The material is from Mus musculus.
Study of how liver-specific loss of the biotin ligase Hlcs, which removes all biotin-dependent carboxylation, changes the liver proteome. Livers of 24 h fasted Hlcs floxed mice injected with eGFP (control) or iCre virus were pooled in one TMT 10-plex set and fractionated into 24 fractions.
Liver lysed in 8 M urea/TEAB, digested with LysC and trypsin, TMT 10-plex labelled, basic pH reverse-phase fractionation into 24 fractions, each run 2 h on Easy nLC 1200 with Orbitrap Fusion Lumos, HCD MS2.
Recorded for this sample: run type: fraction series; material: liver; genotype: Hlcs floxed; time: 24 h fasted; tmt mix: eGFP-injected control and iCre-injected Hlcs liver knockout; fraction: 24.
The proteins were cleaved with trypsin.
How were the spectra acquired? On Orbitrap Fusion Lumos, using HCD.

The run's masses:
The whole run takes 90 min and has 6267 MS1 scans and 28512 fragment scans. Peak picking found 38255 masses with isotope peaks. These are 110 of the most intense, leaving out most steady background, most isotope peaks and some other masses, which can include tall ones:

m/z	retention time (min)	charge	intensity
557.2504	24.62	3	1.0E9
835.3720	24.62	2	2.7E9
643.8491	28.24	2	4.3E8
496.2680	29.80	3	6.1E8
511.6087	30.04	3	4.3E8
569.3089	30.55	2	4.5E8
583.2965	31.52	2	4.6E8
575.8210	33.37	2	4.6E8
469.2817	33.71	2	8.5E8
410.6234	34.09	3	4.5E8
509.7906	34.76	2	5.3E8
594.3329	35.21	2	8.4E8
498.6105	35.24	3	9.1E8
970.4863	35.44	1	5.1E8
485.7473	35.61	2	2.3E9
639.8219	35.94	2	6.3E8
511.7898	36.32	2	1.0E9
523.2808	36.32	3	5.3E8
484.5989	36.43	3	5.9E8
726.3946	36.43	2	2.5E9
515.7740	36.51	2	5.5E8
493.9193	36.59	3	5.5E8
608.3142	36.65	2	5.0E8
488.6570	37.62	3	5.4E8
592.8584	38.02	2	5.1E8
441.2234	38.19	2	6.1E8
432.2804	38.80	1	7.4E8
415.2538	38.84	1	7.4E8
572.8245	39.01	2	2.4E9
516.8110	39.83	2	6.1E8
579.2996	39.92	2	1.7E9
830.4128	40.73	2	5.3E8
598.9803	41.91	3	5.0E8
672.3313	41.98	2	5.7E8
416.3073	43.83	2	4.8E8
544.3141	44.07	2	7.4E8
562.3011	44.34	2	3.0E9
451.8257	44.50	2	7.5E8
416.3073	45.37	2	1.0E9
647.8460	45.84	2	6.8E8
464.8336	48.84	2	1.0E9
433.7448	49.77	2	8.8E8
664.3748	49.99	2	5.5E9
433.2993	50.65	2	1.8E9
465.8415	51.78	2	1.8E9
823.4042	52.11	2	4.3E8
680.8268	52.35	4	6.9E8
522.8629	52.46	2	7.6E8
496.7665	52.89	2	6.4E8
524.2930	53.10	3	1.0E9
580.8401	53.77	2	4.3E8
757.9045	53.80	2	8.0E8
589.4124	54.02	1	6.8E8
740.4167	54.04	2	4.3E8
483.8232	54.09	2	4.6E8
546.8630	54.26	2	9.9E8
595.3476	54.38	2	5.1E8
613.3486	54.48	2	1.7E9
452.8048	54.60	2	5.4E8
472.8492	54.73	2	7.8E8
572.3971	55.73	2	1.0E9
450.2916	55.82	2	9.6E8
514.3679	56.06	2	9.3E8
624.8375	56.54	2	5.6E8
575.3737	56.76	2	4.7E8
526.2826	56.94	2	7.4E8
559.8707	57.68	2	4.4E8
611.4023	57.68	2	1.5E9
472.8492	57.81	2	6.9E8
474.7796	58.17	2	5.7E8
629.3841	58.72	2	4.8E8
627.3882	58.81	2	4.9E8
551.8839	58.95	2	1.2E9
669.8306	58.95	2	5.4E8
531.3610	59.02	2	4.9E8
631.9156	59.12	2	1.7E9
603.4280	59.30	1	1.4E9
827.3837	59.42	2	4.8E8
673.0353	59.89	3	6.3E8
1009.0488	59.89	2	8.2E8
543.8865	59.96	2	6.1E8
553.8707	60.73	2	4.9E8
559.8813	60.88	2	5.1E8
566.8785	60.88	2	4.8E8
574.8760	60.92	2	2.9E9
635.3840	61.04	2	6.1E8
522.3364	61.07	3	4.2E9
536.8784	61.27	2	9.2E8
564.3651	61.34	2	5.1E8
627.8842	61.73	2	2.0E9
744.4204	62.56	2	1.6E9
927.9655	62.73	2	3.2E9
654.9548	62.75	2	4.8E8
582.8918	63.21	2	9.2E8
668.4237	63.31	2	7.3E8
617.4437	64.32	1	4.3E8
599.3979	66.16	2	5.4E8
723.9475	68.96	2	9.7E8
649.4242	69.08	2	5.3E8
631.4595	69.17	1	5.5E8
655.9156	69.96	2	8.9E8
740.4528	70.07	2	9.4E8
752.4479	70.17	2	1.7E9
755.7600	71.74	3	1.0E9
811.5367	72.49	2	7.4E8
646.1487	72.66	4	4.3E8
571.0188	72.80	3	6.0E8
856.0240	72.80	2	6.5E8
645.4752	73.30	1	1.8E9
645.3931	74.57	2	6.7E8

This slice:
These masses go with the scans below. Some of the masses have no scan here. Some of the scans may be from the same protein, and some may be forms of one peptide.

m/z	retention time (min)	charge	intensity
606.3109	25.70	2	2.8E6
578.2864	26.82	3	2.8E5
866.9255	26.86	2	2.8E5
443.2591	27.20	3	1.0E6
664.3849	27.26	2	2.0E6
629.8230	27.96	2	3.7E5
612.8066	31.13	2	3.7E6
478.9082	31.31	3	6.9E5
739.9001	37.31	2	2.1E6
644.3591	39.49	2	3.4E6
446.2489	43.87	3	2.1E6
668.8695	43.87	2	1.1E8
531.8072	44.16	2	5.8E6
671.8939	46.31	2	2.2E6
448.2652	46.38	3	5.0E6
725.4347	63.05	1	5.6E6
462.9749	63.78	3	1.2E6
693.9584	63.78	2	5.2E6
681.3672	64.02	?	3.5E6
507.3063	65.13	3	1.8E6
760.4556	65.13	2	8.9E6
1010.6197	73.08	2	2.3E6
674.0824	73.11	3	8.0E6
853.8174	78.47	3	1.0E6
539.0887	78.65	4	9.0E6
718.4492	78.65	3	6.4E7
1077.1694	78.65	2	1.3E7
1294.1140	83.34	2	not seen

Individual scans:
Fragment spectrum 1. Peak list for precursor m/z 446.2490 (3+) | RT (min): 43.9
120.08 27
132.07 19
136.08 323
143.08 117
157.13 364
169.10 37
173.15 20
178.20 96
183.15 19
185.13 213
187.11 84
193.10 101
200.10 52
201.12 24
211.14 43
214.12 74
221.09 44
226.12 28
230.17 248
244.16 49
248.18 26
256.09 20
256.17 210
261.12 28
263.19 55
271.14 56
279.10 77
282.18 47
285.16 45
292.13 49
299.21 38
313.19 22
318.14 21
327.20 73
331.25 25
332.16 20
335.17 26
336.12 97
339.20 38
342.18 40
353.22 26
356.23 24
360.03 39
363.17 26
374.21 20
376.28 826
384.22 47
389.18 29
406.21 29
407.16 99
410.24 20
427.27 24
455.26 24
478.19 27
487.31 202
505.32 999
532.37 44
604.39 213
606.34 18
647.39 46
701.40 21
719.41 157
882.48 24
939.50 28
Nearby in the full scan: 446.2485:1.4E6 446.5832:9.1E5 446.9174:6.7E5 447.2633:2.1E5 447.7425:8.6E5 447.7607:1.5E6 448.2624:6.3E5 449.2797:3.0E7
Sequences that fit:
1. ALAAAGYDVEK[TMT6plex]: 99%
Source protein: Histone H1.2 (H1-2, P15864) (or a close relative)
Peak assignments:
m/z 376.28: y1
m/z 505.32: y2
m/z 604.39: y3
m/z 719.41: y4
m/z 882.48: y5
m/z 939.50: y6
m/z 185.13: b2
m/z 256.17: b3
m/z 327.20: b4
m/z 455.26: b6
m/z 487.31: y2-H2O
m/z 244.16: y2-H2O^2
m/z 701.40: y4-H2O
m/z 157.13: a2
m/z 299.21: a4
m/z 427.27: a6
m/z 143.08: internal-AA
m/z 193.10: internal-GY-CO
m/z 200.10: internal-AAG
m/z 214.12: internal-AAA
m/z 221.09: internal-GY
m/z 271.14: internal-AAAG
m/z 279.10: internal-YD
m/z 292.13: internal-AGY
m/z 336.12: internal-GYD
m/z 363.17: internal-AAGY
m/z 407.16: internal-AGYD
m/z 136.08: immonium Y
m/z 230.17: cleaved tag

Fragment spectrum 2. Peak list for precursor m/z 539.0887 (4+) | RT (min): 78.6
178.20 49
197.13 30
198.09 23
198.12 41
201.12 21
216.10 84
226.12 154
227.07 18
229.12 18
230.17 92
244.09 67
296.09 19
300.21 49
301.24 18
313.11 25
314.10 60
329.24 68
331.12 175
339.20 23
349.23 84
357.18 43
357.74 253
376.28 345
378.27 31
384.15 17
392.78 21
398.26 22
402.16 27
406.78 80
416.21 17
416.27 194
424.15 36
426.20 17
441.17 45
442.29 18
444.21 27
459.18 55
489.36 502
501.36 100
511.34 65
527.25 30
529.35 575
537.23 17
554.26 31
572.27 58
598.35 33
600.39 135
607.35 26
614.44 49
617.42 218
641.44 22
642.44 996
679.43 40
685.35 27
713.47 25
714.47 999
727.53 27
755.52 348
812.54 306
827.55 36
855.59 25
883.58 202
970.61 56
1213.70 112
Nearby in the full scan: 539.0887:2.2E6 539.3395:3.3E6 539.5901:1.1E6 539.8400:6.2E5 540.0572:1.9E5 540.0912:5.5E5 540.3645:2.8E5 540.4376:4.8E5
Sequences that fit:
1. [TMT6plex]-VSILIGASQDLIPQLK[TMT6plex]: 99%
Source protein: Catechol O-methyltransferase (Comt, O88587)
Peak assignments:
m/z 376.28: y1
m/z 489.36: y2
m/z 617.42: y3
m/z 714.47: y4
m/z 357.74: y4^2
m/z 827.55: y5
m/z 329.24: b1
m/z 416.27: b2
m/z 529.35: b3
m/z 642.44: b4
m/z 755.52: b5
m/z 812.54: b6
m/z 883.58: b7
m/z 970.61: b8
m/z 1213.70: b10
m/z 600.39: y3-NH3
m/z 349.23: y4-NH3^2
m/z 398.26: b2-H2O
m/z 511.34: b3-H2O
m/z 301.24: a1
m/z 501.36: a3
m/z 614.44: a4
m/z 727.53: a5
m/z 855.59: a7
m/z 198.09: internal-SQ-H2O
m/z 198.12: internal-PQ-CO
m/z 201.12: internal-SI
m/z 216.10: internal-SQ
m/z 226.12: internal-PQ
m/z 229.12: internal-DL
m/z 244.09: internal-QD
m/z 313.11: internal-SQD-H2O
m/z 331.12: internal-SQD
m/z 339.20: internal-IPQ
m/z 357.18: internal-QDL
m/z 402.16: internal-ASQD
m/z 444.21: internal-SQDL
m/z 230.17: cleaved tag

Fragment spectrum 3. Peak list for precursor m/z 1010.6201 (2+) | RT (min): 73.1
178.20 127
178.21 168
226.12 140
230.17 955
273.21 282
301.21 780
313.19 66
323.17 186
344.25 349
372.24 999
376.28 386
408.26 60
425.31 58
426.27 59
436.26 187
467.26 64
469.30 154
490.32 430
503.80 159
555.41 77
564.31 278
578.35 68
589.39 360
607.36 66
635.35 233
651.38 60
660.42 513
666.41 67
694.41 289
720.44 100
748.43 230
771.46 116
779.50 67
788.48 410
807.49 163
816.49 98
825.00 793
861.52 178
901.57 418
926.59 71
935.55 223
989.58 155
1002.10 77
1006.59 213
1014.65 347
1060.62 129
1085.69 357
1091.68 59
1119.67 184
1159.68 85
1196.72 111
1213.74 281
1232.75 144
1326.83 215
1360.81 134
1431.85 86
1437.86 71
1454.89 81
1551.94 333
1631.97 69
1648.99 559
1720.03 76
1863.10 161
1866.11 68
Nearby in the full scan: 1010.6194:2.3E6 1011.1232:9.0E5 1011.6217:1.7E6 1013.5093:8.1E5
Sequences that fit:
1. [TMT6plex]-AAPPQLQALLQAVNK[TMT6plex]: 99%
Source protein: Peroxisomal membrane protein 4 (Pxmp4, Q9JJW0)
Peak assignments:
m/z 376.28: y1
m/z 490.32: y2
m/z 589.39: y3
m/z 660.42: y4
m/z 788.48: y5
m/z 901.57: y6
m/z 1014.65: y7
m/z 1085.69: y8
m/z 1213.74: y9
m/z 1326.83: y10
m/z 1454.89: y11
m/z 1551.94: y12
m/z 1648.99: y13
m/z 825.00: y13^2
m/z 1720.03: y14
m/z 301.21: b1
m/z 372.24: b2
m/z 469.30: b3
m/z 694.41: b5
m/z 807.49: b6
m/z 935.55: b7
m/z 1006.59: b8
m/z 1119.67: b9
m/z 1232.75: b10
m/z 1360.81: b11
m/z 1431.85: b12
m/z 771.46: y5-NH3
m/z 1196.72: y9-NH3
m/z 1437.86: y11-NH3
m/z 1631.97: y13-NH3
m/z 816.49: y13-NH3^2
m/z 273.21: a1
m/z 344.25: a2
m/z 666.41: a5
m/z 779.50: a6
m/z 1091.68: a9
m/z 1002.10: precursor-NH3^2
m/z 226.12: internal-PQ
m/z 313.19: internal-LQA
m/z 323.17: internal-PPQ
m/z 426.27: internal-LQAL
m/z 436.26: internal-PPQL
m/z 467.26: internal-PQLQ
m/z 564.31: internal-PPQLQ
m/z 635.35: internal-PPQLQA
m/z 651.38: internal-PQLQAL
m/z 230.17: cleaved tag

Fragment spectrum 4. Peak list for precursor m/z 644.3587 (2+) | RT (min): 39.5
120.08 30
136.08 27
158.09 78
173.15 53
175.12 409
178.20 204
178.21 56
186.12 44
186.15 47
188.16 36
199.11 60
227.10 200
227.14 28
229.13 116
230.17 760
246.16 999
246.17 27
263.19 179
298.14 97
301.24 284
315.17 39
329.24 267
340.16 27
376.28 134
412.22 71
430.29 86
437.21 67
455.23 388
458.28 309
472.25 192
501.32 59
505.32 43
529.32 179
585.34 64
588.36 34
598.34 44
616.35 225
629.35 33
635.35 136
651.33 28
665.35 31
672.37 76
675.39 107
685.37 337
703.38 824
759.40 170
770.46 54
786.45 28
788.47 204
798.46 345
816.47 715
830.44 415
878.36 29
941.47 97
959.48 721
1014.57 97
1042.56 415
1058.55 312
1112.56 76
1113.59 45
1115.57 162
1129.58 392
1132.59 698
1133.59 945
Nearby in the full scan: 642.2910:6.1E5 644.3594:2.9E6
Sequences that fit:
1. [TMT6plex]-VEASSLPEAR: 99%
Source protein: La-related protein 7 (Larp7, Q05CL8)
Peak assignments:
m/z 175.12: y1
m/z 246.16: y2
m/z 472.25: y4
m/z 585.34: y5
m/z 672.37: y6
m/z 759.40: y7
m/z 830.44: y8
m/z 959.48: y9
m/z 329.24: b1
m/z 458.28: b2
m/z 529.32: b3
m/z 616.35: b4
m/z 703.38: b5
m/z 816.47: b6
m/z 1042.56: b8
m/z 1113.59: b9
m/z 158.09: y1-NH3
m/z 229.13: y2-NH3
m/z 455.23: y4-NH3
m/z 941.47: y9-H2O
m/z 598.34: b4-H2O
m/z 685.37: b5-H2O
m/z 798.46: b6-H2O
m/z 301.24: a1
m/z 430.29: a2
m/z 501.32: a3
m/z 588.36: a4
m/z 675.39: a5
m/z 788.47: a6
m/z 1014.57: a8
m/z 635.35: precursor-H2O^2
m/z 199.11: internal-PE-CO
m/z 227.10: internal-PE
m/z 298.14: internal-PEA
m/z 230.17: cleaved tag

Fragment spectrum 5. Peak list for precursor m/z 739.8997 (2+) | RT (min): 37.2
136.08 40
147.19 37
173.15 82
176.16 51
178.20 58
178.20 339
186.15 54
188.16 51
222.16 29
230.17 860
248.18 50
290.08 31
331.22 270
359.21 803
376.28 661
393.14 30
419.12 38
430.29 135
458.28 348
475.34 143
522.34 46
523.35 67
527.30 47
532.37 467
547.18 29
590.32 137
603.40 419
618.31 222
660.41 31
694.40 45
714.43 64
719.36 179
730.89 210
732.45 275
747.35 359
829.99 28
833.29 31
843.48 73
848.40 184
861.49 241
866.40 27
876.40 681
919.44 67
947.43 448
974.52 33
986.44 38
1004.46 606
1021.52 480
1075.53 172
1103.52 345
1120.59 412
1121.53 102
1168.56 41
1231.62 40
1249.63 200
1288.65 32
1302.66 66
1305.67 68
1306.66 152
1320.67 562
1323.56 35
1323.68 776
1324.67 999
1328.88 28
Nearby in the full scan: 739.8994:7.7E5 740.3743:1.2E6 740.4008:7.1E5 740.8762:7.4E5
Sequences that fit:
1. [TMT6plex]-EVC[Carbamidomethyl]EEAGVK[TMT6plex]: 99%
Source protein: Small ribosomal subunit protein eS10 (Gm49804, A0A3B2W864)
Peak assignments:
m/z 376.28: y1
m/z 475.34: y2
m/z 532.37: y3
m/z 603.40: y4
m/z 732.45: y5
m/z 861.49: y6
m/z 1021.52: y7
m/z 1120.59: y8
m/z 359.21: b1
m/z 458.28: b2
m/z 618.31: b3
m/z 747.35: b4
m/z 876.40: b5
m/z 947.43: b6
m/z 1004.46: b7
m/z 1103.52: b8
m/z 714.43: y5-H2O
m/z 843.48: y6-H2O
m/z 986.44: b7-H2O
m/z 331.22: a1
m/z 430.29: a2
m/z 590.32: a3
m/z 719.36: a4
m/z 848.40: a5
m/z 919.44: a6
m/z 1075.53: a8
m/z 730.89: precursor-H2O^2
m/z 290.08: internal-C[Carbamidomethyl]E
m/z 419.12: internal-C[Carbamidomethyl]EE
m/z 230.17: cleaved tag

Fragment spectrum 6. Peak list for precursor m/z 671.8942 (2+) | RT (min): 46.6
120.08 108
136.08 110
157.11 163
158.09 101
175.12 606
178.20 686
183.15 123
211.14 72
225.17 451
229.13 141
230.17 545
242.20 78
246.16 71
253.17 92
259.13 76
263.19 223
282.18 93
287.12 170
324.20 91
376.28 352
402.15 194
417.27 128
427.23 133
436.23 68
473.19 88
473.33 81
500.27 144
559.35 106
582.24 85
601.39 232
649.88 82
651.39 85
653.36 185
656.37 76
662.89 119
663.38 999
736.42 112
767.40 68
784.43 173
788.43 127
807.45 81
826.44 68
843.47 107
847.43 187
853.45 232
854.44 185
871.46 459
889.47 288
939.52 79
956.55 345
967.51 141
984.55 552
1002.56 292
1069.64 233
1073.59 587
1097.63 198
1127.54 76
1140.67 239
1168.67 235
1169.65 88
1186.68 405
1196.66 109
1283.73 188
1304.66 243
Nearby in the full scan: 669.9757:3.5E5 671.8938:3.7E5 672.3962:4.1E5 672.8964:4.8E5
Sequences that fit:
1. RIALTDNSLIAR: 99%
Source protein: Large ribosomal subunit protein uL30 (Rpl7, P14148)
Peak assignments:
m/z 175.12: y1
m/z 246.16: y2
m/z 559.35: y5
m/z 788.43: y7
m/z 889.47: y8
m/z 1002.56: y9
m/z 1073.59: y10
m/z 1186.68: y11
m/z 784.43: b7
m/z 871.46: b8
m/z 436.23: b8^2
m/z 984.55: b9
m/z 1097.63: b10
m/z 1168.67: b11
m/z 157.11: y1-H2O
m/z 158.09: y1-NH3
m/z 229.13: y2-NH3
m/z 656.37: y6-NH3
m/z 1169.65: y11-NH3
m/z 253.17: b2-NH3
m/z 324.20: b3-NH3
m/z 653.36: b6-NH3
m/z 767.40: b7-NH3
m/z 853.45: b8-H2O
m/z 854.44: b8-NH3
m/z 427.23: b8-H2O^2
m/z 967.51: b9-NH3
m/z 242.20: a2
m/z 843.47: a8
m/z 956.55: a9
m/z 1069.64: a10
m/z 1140.67: a11
m/z 662.89: precursor-H2O^2
m/z 663.38: precursor-NH3^2

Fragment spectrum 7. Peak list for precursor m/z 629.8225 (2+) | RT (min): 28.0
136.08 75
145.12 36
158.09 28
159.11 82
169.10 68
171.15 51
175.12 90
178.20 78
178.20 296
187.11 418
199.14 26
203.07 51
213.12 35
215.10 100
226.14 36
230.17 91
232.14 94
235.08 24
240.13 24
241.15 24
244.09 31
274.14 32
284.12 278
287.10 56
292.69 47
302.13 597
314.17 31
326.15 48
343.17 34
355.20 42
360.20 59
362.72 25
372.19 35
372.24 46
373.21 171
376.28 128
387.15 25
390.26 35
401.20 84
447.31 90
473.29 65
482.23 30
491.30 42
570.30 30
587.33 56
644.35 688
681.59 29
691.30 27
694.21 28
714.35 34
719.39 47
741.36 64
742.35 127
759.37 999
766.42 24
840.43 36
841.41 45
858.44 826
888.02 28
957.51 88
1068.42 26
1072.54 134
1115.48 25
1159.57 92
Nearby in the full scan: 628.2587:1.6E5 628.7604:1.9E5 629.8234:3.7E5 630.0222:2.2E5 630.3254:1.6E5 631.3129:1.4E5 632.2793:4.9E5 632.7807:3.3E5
Sequences that fit:
1. VSDVVDGNIQGR: 99%
Source protein: Gasdermin-D (Gsdmd, Q9D8T2)
Peak assignments:
m/z 175.12: y1
m/z 232.14: y2
m/z 360.20: y3
m/z 587.33: y5
m/z 644.35: y6
m/z 759.37: y7
m/z 858.44: y8
m/z 957.51: y9
m/z 1072.54: y10
m/z 1159.57: y11
m/z 187.11: b2
m/z 302.13: b3
m/z 401.20: b4
m/z 158.09: y1-NH3
m/z 343.17: y3-NH3
m/z 570.30: y5-NH3
m/z 741.36: y7-H2O
m/z 742.35: y7-NH3
m/z 840.43: y8-H2O
m/z 841.41: y8-NH3
m/z 169.10: b2-H2O
m/z 284.12: b3-H2O
m/z 159.11: a2
m/z 274.14: a3
m/z 373.21: a4
m/z 171.15: internal-VV-CO
m/z 199.14: internal-VV
m/z 203.07: internal-SD
m/z 215.10: internal-DV
m/z 287.10: internal-DGN
m/z 314.17: internal-DVV

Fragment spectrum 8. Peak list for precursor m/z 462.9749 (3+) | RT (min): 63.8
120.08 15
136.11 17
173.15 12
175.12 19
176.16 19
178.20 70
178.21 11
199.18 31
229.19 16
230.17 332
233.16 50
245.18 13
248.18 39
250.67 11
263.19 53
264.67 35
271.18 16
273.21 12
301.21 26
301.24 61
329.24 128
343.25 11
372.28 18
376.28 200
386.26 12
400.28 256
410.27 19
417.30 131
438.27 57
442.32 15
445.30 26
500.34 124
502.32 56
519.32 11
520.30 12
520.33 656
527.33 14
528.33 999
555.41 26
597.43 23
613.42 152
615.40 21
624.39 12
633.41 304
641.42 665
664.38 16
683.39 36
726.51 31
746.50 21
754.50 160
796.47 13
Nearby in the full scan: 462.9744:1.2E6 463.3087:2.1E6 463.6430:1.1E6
Sequences that fit:
1. [TMT6plex]-VAQLLIGSK[TMT6plex]: 99%
Source protein: Gasdermin-D (Gsdmd, Q9D8T2)
Peak assignments:
m/z 376.28: y1
m/z 520.33: y3
m/z 633.41: y4
m/z 746.50: y5
m/z 329.24: b1
m/z 400.28: b2
m/z 528.33: b3
m/z 641.42: b4
m/z 754.50: b5
m/z 445.30: y2-H2O
m/z 502.32: y3-H2O
m/z 615.40: y4-H2O
m/z 624.39: b4-NH3
m/z 301.24: a1
m/z 372.28: a2
m/z 500.34: a3
m/z 613.42: a4
m/z 726.51: a5
m/z 230.17: cleaved tag

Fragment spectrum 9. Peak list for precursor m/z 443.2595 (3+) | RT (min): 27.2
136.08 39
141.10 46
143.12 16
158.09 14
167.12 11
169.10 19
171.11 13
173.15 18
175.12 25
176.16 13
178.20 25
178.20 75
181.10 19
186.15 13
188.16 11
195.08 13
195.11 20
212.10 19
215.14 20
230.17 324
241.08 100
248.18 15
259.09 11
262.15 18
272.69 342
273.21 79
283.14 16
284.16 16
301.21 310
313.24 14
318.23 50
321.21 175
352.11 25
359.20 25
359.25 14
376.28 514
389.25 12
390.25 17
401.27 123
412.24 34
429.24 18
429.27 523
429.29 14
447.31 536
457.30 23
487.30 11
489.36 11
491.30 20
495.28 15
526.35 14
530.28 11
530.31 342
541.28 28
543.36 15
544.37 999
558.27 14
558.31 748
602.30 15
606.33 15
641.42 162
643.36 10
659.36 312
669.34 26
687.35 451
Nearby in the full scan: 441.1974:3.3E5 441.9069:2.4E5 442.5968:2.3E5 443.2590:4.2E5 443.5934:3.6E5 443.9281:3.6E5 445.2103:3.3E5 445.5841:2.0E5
Sequences that fit:
1. [TMT6plex]-AQEEPPAK[TMT6plex]: 99%
Source protein: Isoform 4 of Apoptotic chromatin condensation inducer in the nucleus (Acin1, Q9JIX8-4) (or a close relative)
Peak assignments:
m/z 376.28: y1
m/z 447.31: y2
m/z 544.37: y3
m/z 272.69: y3^2
m/z 641.42: y4
m/z 321.21: y4^2
m/z 301.21: b1
m/z 429.27: b2
m/z 558.31: b3
m/z 687.35: b4
m/z 359.25: y1-NH3
m/z 526.35: y3-H2O
m/z 412.24: b2-NH3
m/z 541.28: b3-NH3
m/z 669.34: b4-H2O
m/z 273.21: a1
m/z 401.27: a2
m/z 530.31: a3
m/z 659.36: a4
m/z 141.10: internal-PA-CO
m/z 167.12: internal-PP-CO
m/z 169.10: internal-PA
m/z 195.11: internal-PP
m/z 241.08: internal-EE-H2O
m/z 259.09: internal-EE
m/z 230.17: cleaved tag

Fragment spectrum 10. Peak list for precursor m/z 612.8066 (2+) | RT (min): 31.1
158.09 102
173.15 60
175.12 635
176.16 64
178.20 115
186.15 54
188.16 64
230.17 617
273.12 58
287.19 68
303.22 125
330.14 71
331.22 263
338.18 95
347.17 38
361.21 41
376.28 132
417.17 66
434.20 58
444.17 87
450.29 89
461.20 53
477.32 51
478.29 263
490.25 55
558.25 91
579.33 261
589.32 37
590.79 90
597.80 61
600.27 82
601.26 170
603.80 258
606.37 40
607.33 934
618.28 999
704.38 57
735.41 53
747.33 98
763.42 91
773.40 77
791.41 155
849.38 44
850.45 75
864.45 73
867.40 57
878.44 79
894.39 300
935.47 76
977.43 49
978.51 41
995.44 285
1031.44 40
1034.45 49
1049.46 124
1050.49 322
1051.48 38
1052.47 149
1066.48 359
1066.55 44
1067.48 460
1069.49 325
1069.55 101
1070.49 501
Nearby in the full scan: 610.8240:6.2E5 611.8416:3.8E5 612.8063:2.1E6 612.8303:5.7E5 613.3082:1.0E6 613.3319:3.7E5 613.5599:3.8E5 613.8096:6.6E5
Sequences that fit:
1. [TMT6plex]-TFEPSSGDR: 99%
Source protein: Gasdermin-D (Gsdmd, Q9D8T2)
Peak assignments:
m/z 175.12: y1
m/z 347.17: y3
m/z 434.20: y4
m/z 618.28: y6
m/z 747.33: y7
m/z 894.39: y8
m/z 331.22: b1
m/z 478.29: b2
m/z 607.33: b3
m/z 704.38: b4
m/z 791.41: b5
m/z 878.44: b6
m/z 935.47: b7
m/z 1050.49: b8
m/z 158.09: y1-NH3
m/z 273.12: y2-NH3
m/z 330.14: y3-NH3
m/z 417.17: y4-NH3
m/z 600.27: y6-H2O
m/z 601.26: y6-NH3
m/z 589.32: b3-H2O
m/z 773.40: b5-H2O
m/z 303.22: a1
m/z 450.29: a2
m/z 579.33: a3
m/z 763.42: a5
m/z 850.45: a6
m/z 603.80: precursor-H2O^2
m/z 444.17: internal-PSSGD
m/z 230.17: cleaved tag

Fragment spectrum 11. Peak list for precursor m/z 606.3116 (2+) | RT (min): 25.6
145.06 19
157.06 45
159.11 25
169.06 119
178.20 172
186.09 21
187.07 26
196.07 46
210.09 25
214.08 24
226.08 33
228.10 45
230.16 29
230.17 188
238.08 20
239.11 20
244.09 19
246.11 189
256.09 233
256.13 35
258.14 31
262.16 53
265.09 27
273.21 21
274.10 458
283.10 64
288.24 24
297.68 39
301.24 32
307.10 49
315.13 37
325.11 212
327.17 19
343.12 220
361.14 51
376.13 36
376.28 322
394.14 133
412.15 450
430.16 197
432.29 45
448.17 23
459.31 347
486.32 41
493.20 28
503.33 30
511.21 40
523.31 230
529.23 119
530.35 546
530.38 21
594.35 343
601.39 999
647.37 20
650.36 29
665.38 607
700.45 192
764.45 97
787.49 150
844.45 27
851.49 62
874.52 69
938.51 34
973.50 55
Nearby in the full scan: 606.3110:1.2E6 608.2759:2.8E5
Sequences that fit:
1. [Acetyl]-SGSSSVAAM[Oxidation]K[TMT6plex]: 99%
Source protein: Guanine nucleotide-binding protein G(I)/G(S)/G(O) subunit gamma-5 (Gng5, Q80SZ7)
Peak assignments:
m/z 376.28: y1
m/z 523.31: y2
m/z 594.35: y3
m/z 665.38: y4
m/z 764.45: y5
m/z 851.49: y6
m/z 938.51: y7
m/z 187.07: b2
m/z 274.10: b3
m/z 361.14: b4
m/z 448.17: b5
m/z 459.31: y2-CH4SO
m/z 530.35: y3-CH4SO
m/z 601.39: y4-CH4SO
m/z 647.37: y4-H2O
m/z 700.45: y5-CH4SO
m/z 787.49: y6-CH4SO
m/z 874.52: y7-CH4SO
m/z 169.06: b2-H2O
m/z 256.09: b3-H2O
m/z 343.12: b4-H2O
m/z 430.16: b5-H2O
m/z 529.23: b6-H2O
m/z 246.11: a3
m/z 145.06: internal-GS
m/z 258.14: internal-SVA
m/z 230.17: cleaved tag

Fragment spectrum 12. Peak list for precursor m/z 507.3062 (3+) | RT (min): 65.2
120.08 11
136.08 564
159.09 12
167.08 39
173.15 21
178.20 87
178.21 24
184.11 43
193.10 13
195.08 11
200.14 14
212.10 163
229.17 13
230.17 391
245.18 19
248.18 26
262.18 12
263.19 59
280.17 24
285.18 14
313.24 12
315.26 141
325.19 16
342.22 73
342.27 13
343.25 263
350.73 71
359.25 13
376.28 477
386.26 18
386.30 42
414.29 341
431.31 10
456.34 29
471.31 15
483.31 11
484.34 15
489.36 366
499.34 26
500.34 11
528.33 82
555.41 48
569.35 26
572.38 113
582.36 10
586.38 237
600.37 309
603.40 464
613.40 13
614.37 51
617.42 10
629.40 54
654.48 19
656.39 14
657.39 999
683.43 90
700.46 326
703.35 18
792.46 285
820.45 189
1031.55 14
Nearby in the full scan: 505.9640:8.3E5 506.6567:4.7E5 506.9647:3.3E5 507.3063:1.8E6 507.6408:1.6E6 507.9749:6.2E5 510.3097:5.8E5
Sequences that fit:
1. [TMT6plex]-IAWGYPNLK[TMT6plex]: 99%
Source protein: Large ribosomal subunit protein uL30 (Rpl7, P14148)
Peak assignments:
m/z 376.28: y1
m/z 489.36: y2
m/z 245.18: y2^2
m/z 603.40: y3
m/z 700.46: y4
m/z 350.73: y4^2
m/z 343.25: b1
m/z 414.29: b2
m/z 600.37: b3
m/z 657.39: b4
m/z 820.45: b5
m/z 1031.55: b7
m/z 359.25: y1-NH3
m/z 586.38: y3-NH3
m/z 683.43: y4-NH3
m/z 342.22: y4-NH3^2
m/z 582.36: b3-H2O
m/z 315.26: a1
m/z 386.30: a2
m/z 572.38: a3
m/z 629.40: a4
m/z 792.46: a5
m/z 184.11: internal-PN-CO
m/z 212.10: internal-PN
m/z 325.19: internal-PNL
m/z 136.08: immonium Y
m/z 159.09: immonium W
m/z 230.17: cleaved tag

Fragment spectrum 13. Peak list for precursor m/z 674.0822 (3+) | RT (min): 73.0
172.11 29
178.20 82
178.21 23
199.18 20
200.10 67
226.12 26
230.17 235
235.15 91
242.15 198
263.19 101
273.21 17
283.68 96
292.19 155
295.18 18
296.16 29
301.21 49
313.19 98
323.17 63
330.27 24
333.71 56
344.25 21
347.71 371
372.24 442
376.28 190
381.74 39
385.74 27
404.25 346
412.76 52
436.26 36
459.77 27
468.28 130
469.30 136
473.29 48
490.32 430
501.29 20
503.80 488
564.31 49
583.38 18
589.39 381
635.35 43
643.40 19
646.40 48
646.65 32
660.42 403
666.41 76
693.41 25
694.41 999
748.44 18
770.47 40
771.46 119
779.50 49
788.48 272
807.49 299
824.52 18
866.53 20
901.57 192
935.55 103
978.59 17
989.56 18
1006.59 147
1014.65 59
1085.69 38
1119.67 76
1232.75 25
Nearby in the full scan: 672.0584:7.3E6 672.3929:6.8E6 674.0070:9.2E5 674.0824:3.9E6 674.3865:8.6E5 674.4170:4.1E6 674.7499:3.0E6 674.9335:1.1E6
Same neutral mass as scan 3, at another charge and at about the same time. The peaks in common include that scan's y1, y2, y3, y4, y5, y6, y7 and y8.
Sequences that fit:
1. [TMT6plex]-AAPPQLQALLQAVNK[TMT6plex]: 99%
Source protein: Peroxisomal membrane protein 4 (Pxmp4, Q9JJW0)
Peak assignments:
m/z 376.28: y1
m/z 490.32: y2
m/z 589.39: y3
m/z 660.42: y4
m/z 788.48: y5
m/z 901.57: y6
m/z 1014.65: y7
m/z 1085.69: y8
m/z 301.21: b1
m/z 372.24: b2
m/z 469.30: b3
m/z 694.41: b5
m/z 807.49: b6
m/z 935.55: b7
m/z 1006.59: b8
m/z 1119.67: b9
m/z 1232.75: b10
m/z 473.29: y2-NH3
m/z 643.40: y4-NH3
m/z 771.46: y5-NH3
m/z 989.56: b8-NH3
m/z 273.21: a1
m/z 344.25: a2
m/z 666.41: a5
m/z 779.50: a6
m/z 978.59: a8
m/z 172.11: internal-QA-CO
m/z 200.10: internal-QA
m/z 226.12: internal-PQ
m/z 242.15: internal-QL
m/z 313.19: internal-LQA
m/z 323.17: internal-PPQ
m/z 436.26: internal-PPQL
m/z 564.31: internal-PPQLQ
m/z 635.35: internal-PPQLQA
m/z 230.17: cleaved tag

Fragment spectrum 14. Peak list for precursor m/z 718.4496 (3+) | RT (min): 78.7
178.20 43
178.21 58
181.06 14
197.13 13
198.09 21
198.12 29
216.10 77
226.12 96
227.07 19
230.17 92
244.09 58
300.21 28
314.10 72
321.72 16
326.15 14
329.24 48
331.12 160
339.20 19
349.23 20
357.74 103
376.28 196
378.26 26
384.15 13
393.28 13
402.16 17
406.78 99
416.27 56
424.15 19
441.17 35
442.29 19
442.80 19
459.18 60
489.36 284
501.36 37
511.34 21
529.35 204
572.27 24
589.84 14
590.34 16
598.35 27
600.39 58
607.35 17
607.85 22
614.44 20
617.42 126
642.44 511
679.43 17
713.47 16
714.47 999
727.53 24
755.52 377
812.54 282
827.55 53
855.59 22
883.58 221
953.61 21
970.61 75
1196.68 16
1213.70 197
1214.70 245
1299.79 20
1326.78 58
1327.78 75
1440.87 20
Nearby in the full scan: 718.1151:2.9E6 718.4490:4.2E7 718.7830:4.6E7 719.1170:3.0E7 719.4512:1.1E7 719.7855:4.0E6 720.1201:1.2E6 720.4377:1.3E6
The same neutral mass as scan 2, at another charge and at about the same time. Recurring here: scan 2's b8, b10, y1, y2, y3, y4, y4^2 and y5.
Sequences that fit:
1. [TMT6plex]-VSILIGASQDLIPQLK[TMT6plex]: 99%
Source protein: Catechol O-methyltransferase (Comt, O88587)
Peak assignments:
m/z 376.28: y1
m/z 489.36: y2
m/z 617.42: y3
m/z 714.47: y4
m/z 357.74: y4^2
m/z 827.55: y5
m/z 329.24: b1
m/z 416.27: b2
m/z 529.35: b3
m/z 642.44: b4
m/z 755.52: b5
m/z 812.54: b6
m/z 883.58: b7
m/z 970.61: b8
m/z 1213.70: b10
m/z 1326.78: b11
m/z 600.39: y3-NH3
m/z 349.23: y4-NH3^2
m/z 511.34: b3-H2O
m/z 1196.68: b10-NH3
m/z 501.36: a3
m/z 614.44: a4
m/z 727.53: a5
m/z 855.59: a7
m/z 198.09: internal-SQ-H2O
m/z 198.12: internal-PQ-CO
m/z 216.10: internal-SQ
m/z 226.12: internal-PQ
m/z 244.09: internal-QD
m/z 331.12: internal-SQD
m/z 339.20: internal-IPQ
m/z 402.16: internal-ASQD
m/z 230.17: cleaved tag
m/z 1214.70: b10+i
m/z 1327.78: b11+i

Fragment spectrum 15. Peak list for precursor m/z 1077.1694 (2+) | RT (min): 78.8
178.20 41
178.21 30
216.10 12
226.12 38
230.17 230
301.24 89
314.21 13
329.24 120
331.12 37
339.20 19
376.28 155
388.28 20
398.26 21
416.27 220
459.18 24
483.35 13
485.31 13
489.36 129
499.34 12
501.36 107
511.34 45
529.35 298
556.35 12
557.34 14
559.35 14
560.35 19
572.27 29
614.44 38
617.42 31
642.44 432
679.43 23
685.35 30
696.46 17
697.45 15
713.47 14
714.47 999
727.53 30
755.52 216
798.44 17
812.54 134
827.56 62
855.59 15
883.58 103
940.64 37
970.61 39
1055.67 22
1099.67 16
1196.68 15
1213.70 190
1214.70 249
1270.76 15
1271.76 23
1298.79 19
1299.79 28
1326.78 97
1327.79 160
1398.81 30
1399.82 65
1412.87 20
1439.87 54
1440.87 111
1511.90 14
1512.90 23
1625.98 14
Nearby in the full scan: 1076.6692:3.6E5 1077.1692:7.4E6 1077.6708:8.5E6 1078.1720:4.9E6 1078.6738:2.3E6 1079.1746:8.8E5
Same neutral mass as scan 2, at another charge and at about the same time. Recurring here: that scan's b7, b8, b10, y1, y2, y3, y4 and y5.
Sequences that fit:
1. [TMT6plex]-VSILIGASQDLIPQLK[TMT6plex]: 99%
Source protein: Catechol O-methyltransferase (Comt, O88587)
Peak assignments:
m/z 376.28: y1
m/z 489.36: y2
m/z 617.42: y3
m/z 714.47: y4
m/z 827.56: y5
m/z 940.64: y6
m/z 1055.67: y7
m/z 1270.76: y9
m/z 1398.81: y11
m/z 1511.90: y12
m/z 329.24: b1
m/z 416.27: b2
m/z 529.35: b3
m/z 642.44: b4
m/z 755.52: b5
m/z 812.54: b6
m/z 883.58: b7
m/z 970.61: b8
m/z 1213.70: b10
m/z 1326.78: b11
m/z 1439.87: b12
m/z 696.46: y4-H2O
m/z 697.45: y4-NH3
m/z 398.26: b2-H2O
m/z 511.34: b3-H2O
m/z 301.24: a1
m/z 388.28: a2
m/z 501.36: a3
m/z 614.44: a4
m/z 727.53: a5
m/z 855.59: a7
m/z 1298.79: a11
m/z 216.10: internal-SQ
m/z 226.12: internal-PQ
m/z 314.21: internal-SIL
m/z 331.12: internal-SQD
m/z 339.20: internal-IPQ
m/z 230.17: cleaved tag
m/z 1214.70: b10+i
m/z 1271.76: y9+i
m/z 1299.79: a11+i
m/z 1512.90: y12+i

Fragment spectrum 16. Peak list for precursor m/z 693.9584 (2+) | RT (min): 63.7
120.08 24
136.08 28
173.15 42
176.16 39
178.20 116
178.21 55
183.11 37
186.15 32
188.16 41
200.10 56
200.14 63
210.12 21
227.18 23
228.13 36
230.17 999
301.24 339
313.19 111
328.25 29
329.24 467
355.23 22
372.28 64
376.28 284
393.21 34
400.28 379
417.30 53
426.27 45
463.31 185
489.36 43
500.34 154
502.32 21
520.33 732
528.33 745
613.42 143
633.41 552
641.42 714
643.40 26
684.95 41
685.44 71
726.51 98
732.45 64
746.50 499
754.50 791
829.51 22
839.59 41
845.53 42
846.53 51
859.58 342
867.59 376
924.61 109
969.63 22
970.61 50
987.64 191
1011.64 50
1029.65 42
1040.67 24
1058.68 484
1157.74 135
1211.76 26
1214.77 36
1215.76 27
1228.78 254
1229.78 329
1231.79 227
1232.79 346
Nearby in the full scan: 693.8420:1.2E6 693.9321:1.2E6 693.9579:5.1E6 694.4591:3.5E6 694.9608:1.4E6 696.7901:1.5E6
Same neutral mass as scan 8, in a different charge state and at about the same time. The peaks in common include that scan's b2, b3, b4, b5, y1, y3, y4 and y5.
Sequences that fit:
1. [TMT6plex]-VAQLLIGSK[TMT6plex]: 99%
Source protein: Gasdermin-D (Gsdmd, Q9D8T2)
Peak assignments:
m/z 376.28: y1
m/z 463.31: y2
m/z 520.33: y3
m/z 633.41: y4
m/z 746.50: y5
m/z 859.58: y6
m/z 987.64: y7
m/z 1058.68: y8
m/z 329.24: b1
m/z 400.28: b2
m/z 528.33: b3
m/z 641.42: b4
m/z 754.50: b5
m/z 867.59: b6
m/z 924.61: b7
m/z 1011.64: b8
m/z 502.32: y3-H2O
m/z 969.63: y7-H2O
m/z 970.61: y7-NH3
m/z 1040.67: y8-H2O
m/z 301.24: a1
m/z 372.28: a2
m/z 500.34: a3
m/z 613.42: a4
m/z 726.51: a5
m/z 839.59: a6
m/z 684.95: precursor-H2O^2
m/z 685.44: precursor-NH3^2
m/z 200.10: internal-AQ
m/z 227.18: internal-LL
m/z 313.19: internal-AQL
m/z 355.23: internal-QLL
m/z 426.27: internal-AQLL
m/z 230.17: cleaved tag

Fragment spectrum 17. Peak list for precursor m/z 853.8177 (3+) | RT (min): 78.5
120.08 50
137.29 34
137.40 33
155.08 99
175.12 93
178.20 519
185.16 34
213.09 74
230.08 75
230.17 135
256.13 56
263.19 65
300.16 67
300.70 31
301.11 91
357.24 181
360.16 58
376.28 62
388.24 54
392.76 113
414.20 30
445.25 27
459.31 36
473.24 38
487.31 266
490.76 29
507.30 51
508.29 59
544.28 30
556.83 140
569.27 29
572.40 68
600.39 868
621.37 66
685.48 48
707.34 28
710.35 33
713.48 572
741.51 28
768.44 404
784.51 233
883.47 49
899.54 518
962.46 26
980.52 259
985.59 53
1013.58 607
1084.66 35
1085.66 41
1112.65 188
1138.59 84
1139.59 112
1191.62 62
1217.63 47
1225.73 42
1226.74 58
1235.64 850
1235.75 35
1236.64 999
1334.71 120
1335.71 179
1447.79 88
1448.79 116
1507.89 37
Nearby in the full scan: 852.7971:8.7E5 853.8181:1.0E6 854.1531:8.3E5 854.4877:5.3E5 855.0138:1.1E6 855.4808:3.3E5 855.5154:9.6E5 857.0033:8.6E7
Sequences that fit:
1. [TMT6plex]-GTVLLADNVIVPGTPDFLAYVR: 99%
Source protein: Catechol O-methyltransferase (Comt, O88587)
Peak assignments:
m/z 175.12: y1
m/z 508.29: y4
m/z 621.37: y5
m/z 768.44: y6
m/z 883.47: y7
m/z 980.52: y8
m/z 490.76: y8^2
m/z 1138.59: y10
m/z 1235.64: y11
m/z 1334.71: y12
m/z 1447.79: y13
m/z 388.24: b2
m/z 487.31: b3
m/z 600.39: b4
m/z 713.48: b5
m/z 784.51: b6
m/z 899.54: b7
m/z 1013.58: b8
m/z 1112.65: b9
m/z 1225.73: b10
m/z 1217.63: y11-H2O
m/z 459.31: a3
m/z 572.40: a4
m/z 685.48: a5
m/z 985.59: a8
m/z 1084.66: a9
m/z 155.08: internal-PG
m/z 213.09: internal-PD
m/z 230.08: internal-DN
m/z 256.13: internal-PGT
m/z 300.16: internal-LAD
m/z 301.11: internal-ADN
m/z 360.16: internal-PDF
m/z 414.20: internal-LADN
m/z 473.24: internal-PDFL
m/z 544.28: internal-PDFLA
m/z 707.34: internal-PDFLAY
m/z 120.08: immonium F
m/z 230.17: cleaved tag
m/z 1085.66: a9+i
m/z 1139.59: y10+i
m/z 1226.74: b10+i
m/z 1236.64: y11+i
m/z 1335.71: y12+i
m/z 1448.79: y13+i

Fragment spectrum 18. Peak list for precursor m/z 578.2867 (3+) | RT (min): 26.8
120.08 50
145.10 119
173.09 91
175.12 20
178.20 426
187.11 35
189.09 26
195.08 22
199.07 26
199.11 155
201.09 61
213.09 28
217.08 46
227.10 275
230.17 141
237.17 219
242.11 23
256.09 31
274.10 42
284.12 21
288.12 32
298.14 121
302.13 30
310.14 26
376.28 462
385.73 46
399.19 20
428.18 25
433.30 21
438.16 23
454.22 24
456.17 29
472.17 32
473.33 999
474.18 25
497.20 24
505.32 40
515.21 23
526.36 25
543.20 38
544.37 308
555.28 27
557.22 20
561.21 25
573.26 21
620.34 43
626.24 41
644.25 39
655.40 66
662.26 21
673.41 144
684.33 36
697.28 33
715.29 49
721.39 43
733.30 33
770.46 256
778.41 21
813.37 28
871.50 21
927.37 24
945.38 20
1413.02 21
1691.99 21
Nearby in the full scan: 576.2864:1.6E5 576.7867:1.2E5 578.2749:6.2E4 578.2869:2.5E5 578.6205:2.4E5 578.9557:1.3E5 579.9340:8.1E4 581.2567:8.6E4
Sequences that fit:
1. TASEGSEAETPEAPK[TMT6plex]: 99%
Source protein: La-related protein 7 (Larp7, Q05CL8)
Peak assignments:
m/z 376.28: y1
m/z 473.33: y2
m/z 237.17: y2^2
m/z 544.37: y3
m/z 673.41: y4
m/z 770.46: y5
m/z 385.73: y5^2
m/z 871.50: y6
m/z 173.09: b2
m/z 662.26: b7
m/z 733.30: b8
m/z 526.36: y3-H2O
m/z 655.40: y4-H2O
m/z 242.11: b3-H2O
m/z 428.18: b5-H2O
m/z 515.21: b6-H2O
m/z 644.25: b7-H2O
m/z 715.29: b8-H2O
m/z 945.38: b10-H2O
m/z 145.10: a2
m/z 189.09: internal-SE-CO
m/z 199.07: internal-SE-H2O
m/z 199.11: internal-TP
m/z 201.09: internal-EA
m/z 217.08: internal-SE
m/z 227.10: internal-PE
m/z 256.09: internal-SEG-H2O
m/z 274.10: internal-SEG
m/z 284.12: internal-AET-H2O
m/z 288.12: internal-ASE
m/z 298.14: internal-PEA
m/z 302.13: internal-AET
m/z 399.19: internal-AETP
m/z 230.17: cleaved tag

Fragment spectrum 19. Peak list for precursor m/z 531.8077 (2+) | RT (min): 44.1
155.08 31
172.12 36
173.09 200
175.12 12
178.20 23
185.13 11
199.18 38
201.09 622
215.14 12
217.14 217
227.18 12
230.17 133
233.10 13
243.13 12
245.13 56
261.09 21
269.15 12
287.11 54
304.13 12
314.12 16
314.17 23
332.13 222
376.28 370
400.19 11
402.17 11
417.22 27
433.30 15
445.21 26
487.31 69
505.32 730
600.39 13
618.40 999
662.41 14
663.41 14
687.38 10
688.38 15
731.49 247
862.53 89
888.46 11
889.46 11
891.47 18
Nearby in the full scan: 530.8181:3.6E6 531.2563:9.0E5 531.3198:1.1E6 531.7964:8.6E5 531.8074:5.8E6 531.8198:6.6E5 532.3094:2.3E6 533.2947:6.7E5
Sequences that fit:
1. AEMIIEK[TMT6plex]: 99%
Source protein: Retinoid-inducible serine carboxypeptidase (Scpep1, Q920A5)
Peak assignments:
m/z 376.28: y1
m/z 505.32: y2
m/z 618.40: y3
m/z 731.49: y4
m/z 862.53: y5
m/z 201.09: b2
m/z 332.13: b3
m/z 445.21: b4
m/z 487.31: y2-H2O
m/z 600.39: y3-H2O
m/z 314.12: b3-H2O
m/z 173.09: a2
m/z 304.13: a3
m/z 417.22: a4
m/z 199.18: internal-II-CO
m/z 215.14: internal-IE-CO
m/z 217.14: internal-MI-CO
m/z 227.18: internal-II
m/z 233.10: internal-EM-CO
m/z 243.13: internal-IE
m/z 245.13: internal-MI
m/z 261.09: internal-EM
m/z 230.17: cleaved tag

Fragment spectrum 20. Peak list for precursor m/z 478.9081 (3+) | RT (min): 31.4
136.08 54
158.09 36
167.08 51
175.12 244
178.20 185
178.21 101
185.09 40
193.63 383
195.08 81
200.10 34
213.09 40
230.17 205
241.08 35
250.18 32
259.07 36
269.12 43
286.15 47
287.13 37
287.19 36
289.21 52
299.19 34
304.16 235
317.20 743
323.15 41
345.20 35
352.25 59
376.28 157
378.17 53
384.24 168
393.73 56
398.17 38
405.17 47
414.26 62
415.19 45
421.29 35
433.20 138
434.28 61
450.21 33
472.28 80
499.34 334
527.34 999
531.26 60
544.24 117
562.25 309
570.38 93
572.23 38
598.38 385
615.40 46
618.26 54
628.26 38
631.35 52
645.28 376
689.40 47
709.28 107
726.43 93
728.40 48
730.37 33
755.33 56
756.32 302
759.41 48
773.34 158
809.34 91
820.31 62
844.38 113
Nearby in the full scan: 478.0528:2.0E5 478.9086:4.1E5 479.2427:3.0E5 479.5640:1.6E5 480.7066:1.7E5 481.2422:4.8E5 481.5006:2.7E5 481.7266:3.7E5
Sequences that fit:
1. [TMT6plex]-SPLAQM[Oxidation]EEER: 99%
Source protein: Septin-7 (Septin7, O55131)
Peak assignments:
m/z 175.12: y1
m/z 304.16: y2
m/z 433.20: y3
m/z 562.25: y4
m/z 709.28: y5
m/z 317.20: b1
m/z 414.26: b2
m/z 527.34: b3
m/z 598.38: b4
m/z 726.43: b5
m/z 158.09: y1-NH3
m/z 286.15: y2-H2O
m/z 287.13: y2-NH3
m/z 415.19: y3-H2O
m/z 544.24: y4-H2O
m/z 645.28: y5-CH4SO
m/z 773.34: y6-CH4SO
m/z 820.31: y6-NH3
m/z 844.38: y7-CH4SO
m/z 289.21: a1
m/z 499.34: a3
m/z 570.38: a4
m/z 200.10: internal-AQ
m/z 230.17: cleaved tag

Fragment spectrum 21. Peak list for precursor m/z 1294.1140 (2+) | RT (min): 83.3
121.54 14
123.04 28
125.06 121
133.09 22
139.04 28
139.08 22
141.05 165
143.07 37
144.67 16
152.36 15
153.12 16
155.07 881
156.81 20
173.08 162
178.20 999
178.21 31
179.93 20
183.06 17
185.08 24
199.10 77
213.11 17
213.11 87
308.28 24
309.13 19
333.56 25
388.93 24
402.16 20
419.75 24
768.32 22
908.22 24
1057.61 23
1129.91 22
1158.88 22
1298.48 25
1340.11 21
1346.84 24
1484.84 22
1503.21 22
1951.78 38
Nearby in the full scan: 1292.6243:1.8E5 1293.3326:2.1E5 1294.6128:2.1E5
Sequences that fit: not identified

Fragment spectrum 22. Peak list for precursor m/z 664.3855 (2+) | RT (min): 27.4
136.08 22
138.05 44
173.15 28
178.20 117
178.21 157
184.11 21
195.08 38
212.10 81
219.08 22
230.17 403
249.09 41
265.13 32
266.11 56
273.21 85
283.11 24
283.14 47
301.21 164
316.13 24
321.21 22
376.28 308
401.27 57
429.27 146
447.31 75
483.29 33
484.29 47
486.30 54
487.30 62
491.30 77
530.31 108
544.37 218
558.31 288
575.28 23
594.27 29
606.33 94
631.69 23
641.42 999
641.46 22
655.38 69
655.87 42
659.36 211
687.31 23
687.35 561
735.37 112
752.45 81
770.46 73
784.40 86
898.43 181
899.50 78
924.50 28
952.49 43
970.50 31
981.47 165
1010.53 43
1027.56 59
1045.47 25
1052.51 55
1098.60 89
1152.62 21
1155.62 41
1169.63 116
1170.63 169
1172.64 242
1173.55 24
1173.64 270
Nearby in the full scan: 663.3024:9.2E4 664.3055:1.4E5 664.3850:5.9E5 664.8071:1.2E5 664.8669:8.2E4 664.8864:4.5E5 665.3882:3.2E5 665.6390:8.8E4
The same neutral mass as scan 9, in a different charge state and at about the same time. Recurring here: that scan's b2, b3, b4, y1, y2, y3, y4 and y4^2.
Sequences that fit:
1. [TMT6plex]-AQEEPPAK[TMT6plex]: 99%
Source protein: Isoform 4 of Apoptotic chromatin condensation inducer in the nucleus (Acin1, Q9JIX8-4) (or a close relative)
Peak assignments:
m/z 376.28: y1
m/z 447.31: y2
m/z 544.37: y3
m/z 641.42: y4
m/z 321.21: y4^2
m/z 770.46: y5
m/z 899.50: y6
m/z 1027.56: y7
m/z 301.21: b1
m/z 429.27: b2
m/z 558.31: b3
m/z 687.35: b4
m/z 784.40: b5
m/z 952.49: b7
m/z 752.45: y5-H2O
m/z 1010.53: y7-NH3
m/z 273.21: a1
m/z 401.27: a2
m/z 530.31: a3
m/z 659.36: a4
m/z 924.50: a7
m/z 655.38: precursor-H2O^2
m/z 655.87: precursor-NH3^2
m/z 230.17: cleaved tag

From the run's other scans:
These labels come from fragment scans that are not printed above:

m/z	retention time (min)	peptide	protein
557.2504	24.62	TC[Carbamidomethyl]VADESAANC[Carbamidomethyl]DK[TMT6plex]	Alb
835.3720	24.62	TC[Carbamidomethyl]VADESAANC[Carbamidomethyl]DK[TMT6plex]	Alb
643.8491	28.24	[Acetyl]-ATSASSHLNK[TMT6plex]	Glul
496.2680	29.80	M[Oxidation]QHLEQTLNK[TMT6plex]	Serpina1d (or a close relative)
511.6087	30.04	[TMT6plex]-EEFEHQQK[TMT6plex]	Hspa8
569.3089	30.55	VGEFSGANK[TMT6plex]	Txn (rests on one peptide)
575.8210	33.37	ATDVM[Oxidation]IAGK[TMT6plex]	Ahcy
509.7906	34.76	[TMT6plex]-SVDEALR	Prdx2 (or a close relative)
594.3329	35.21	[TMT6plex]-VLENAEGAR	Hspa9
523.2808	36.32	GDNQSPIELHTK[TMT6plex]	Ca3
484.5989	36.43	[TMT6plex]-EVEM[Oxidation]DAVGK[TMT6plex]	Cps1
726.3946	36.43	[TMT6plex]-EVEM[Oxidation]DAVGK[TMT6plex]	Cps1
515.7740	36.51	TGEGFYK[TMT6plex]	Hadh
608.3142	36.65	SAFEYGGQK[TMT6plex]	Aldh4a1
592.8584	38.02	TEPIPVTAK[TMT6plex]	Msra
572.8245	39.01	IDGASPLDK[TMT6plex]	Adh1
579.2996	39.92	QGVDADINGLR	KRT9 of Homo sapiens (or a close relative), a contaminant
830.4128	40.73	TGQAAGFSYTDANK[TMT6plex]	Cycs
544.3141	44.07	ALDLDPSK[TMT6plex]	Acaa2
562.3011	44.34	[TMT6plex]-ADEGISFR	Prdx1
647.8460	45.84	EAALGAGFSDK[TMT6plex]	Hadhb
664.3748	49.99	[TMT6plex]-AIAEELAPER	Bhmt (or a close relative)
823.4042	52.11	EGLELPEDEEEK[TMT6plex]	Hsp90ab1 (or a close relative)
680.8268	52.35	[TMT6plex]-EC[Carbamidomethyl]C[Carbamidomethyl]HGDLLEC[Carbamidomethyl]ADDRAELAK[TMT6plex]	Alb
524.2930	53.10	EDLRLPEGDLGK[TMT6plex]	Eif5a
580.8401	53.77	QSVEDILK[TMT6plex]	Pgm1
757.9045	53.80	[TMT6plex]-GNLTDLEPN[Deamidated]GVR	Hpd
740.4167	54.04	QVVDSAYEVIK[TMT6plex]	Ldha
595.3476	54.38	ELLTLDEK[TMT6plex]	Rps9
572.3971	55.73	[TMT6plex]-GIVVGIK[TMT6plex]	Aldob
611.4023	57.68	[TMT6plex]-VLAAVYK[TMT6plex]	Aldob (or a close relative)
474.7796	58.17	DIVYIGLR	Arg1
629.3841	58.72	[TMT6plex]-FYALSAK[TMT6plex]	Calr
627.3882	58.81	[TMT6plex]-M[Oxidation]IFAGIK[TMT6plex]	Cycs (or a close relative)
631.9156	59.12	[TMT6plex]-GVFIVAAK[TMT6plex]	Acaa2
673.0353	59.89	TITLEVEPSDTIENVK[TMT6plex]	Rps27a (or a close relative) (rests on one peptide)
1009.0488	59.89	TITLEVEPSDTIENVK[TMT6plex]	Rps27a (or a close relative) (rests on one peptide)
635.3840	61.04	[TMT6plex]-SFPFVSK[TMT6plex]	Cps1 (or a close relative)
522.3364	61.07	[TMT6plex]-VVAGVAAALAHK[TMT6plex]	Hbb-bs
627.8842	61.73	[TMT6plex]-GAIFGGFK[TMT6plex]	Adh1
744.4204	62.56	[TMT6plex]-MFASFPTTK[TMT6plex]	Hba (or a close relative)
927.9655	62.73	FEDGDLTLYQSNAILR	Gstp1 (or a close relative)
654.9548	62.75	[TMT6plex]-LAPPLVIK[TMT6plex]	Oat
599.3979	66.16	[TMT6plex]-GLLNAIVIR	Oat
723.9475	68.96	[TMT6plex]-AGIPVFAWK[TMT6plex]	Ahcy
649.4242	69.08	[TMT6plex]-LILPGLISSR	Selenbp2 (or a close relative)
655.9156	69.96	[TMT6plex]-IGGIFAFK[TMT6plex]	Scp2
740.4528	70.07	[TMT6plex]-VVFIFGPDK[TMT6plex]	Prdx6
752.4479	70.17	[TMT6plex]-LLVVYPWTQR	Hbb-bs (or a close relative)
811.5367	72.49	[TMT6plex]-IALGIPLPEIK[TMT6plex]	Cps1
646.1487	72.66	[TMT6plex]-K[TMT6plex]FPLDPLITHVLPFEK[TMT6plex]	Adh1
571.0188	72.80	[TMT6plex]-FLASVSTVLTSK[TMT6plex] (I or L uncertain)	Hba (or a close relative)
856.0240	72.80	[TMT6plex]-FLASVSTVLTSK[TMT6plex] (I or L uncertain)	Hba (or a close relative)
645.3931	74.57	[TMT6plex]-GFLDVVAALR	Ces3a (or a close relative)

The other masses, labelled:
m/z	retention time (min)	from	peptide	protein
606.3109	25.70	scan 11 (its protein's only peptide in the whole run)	[Acetyl]-SGSSSVAAM[Oxidation]K[TMT6plex]	Gng5 (rests on one peptide)
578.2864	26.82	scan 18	TASEGSEAETPEAPK[TMT6plex]	Larp7
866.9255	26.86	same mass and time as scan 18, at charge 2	TASEGSEAETPEAPK[TMT6plex]	Larp7
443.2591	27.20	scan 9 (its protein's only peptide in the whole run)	[TMT6plex]-AQEEPPAK[TMT6plex]	Acin1 (or a close relative) (rests on one peptide)
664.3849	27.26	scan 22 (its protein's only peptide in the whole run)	[TMT6plex]-AQEEPPAK[TMT6plex]	Acin1 (or a close relative) (rests on one peptide)
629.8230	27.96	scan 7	VSDVVDGNIQGR	Gsdmd
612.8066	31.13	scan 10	[TMT6plex]-TFEPSSGDR	Gsdmd
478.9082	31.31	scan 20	[TMT6plex]-SPLAQM[Oxidation]EEER	Septin7
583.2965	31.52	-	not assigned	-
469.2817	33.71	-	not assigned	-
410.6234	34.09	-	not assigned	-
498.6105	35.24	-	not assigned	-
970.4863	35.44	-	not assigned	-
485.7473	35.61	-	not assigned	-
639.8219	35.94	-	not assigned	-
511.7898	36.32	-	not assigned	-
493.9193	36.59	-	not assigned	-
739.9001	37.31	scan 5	[TMT6plex]-EVC[Carbamidomethyl]EEAGVK[TMT6plex]	Small ribosomal subunit protein eS10 (A0A3B2W864)
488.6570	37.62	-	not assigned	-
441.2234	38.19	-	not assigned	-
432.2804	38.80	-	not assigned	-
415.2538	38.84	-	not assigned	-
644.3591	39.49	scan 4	[TMT6plex]-VEASSLPEAR	Larp7
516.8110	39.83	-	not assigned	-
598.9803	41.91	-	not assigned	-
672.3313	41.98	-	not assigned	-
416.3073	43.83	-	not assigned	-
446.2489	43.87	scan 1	ALAAAGYDVEK[TMT6plex]	H1-2 (or a close relative)
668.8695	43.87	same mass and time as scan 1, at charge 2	ALAAAGYDVEK[TMT6plex]	H1-2 (or a close relative)
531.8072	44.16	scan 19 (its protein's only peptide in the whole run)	AEMIIEK[TMT6plex]	Scpep1 (rests on one peptide)
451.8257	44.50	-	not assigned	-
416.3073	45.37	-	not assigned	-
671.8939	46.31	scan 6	RIALTDNSLIAR	Rpl7
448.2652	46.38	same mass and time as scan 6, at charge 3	RIALTDNSLIAR	Rpl7
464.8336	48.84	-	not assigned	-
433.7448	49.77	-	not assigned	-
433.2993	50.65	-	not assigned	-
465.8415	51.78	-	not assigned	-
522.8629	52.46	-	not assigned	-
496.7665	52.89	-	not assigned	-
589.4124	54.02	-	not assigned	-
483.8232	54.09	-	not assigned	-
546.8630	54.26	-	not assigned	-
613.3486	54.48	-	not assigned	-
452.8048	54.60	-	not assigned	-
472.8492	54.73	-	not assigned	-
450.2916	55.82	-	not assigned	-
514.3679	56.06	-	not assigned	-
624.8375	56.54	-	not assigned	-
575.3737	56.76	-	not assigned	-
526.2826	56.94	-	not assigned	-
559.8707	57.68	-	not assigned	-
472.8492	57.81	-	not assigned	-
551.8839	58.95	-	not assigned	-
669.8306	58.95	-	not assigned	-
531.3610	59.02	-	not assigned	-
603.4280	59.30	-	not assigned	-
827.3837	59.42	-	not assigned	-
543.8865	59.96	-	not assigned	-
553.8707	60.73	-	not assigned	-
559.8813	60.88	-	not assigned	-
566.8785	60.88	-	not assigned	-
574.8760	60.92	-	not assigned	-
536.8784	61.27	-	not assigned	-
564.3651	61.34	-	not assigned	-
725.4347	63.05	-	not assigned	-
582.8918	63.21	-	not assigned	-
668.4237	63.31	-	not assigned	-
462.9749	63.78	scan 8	[TMT6plex]-VAQLLIGSK[TMT6plex]	Gsdmd
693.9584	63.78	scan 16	[TMT6plex]-VAQLLIGSK[TMT6plex]	Gsdmd
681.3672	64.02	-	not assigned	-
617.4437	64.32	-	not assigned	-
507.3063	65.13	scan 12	[TMT6plex]-IAWGYPNLK[TMT6plex]	Rpl7
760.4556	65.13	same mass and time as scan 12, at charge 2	[TMT6plex]-IAWGYPNLK[TMT6plex]	Rpl7
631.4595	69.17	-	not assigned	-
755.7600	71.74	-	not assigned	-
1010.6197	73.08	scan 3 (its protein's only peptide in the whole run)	[TMT6plex]-AAPPQLQALLQAVNK[TMT6plex]	Pxmp4 (rests on one peptide)
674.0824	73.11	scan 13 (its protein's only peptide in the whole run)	[TMT6plex]-AAPPQLQALLQAVNK[TMT6plex]	Pxmp4 (rests on one peptide)
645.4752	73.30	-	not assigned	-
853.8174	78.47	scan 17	[TMT6plex]-GTVLLADNVIVPGTPDFLAYVR	Comt
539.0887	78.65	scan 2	[TMT6plex]-VSILIGASQDLIPQLK[TMT6plex]	Comt
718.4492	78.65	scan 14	[TMT6plex]-VSILIGASQDLIPQLK[TMT6plex]	Comt
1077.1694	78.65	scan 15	[TMT6plex]-VSILIGASQDLIPQLK[TMT6plex]	Comt
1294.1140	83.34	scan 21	not assigned	-

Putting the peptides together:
- Scans 2, 14, 15 and 17: 2 peptides of Catechol O-methyltransferase (Comt, O88587). These scans cover residues 155-170 and 206-227 of its 265 residues.
- Scans 4 and 18: 2 peptides of La-related protein 7 (Larp7, Q05CL8). These scans cover residues 251-265 and 277-286 of its 570 residues.
- Scans 6 and 12: 2 peptides of Large ribosomal subunit protein uL30 (Rpl7, P14148). These scans cover residues 162-170 and 188-199 of its 270 residues.
- Scans 7, 8, 10 and 16: 3 peptides of Gasdermin-D (Gsdmd, Q9D8T2). These scans cover residues 83-94, 219-227 and 240-248 of its 487 residues.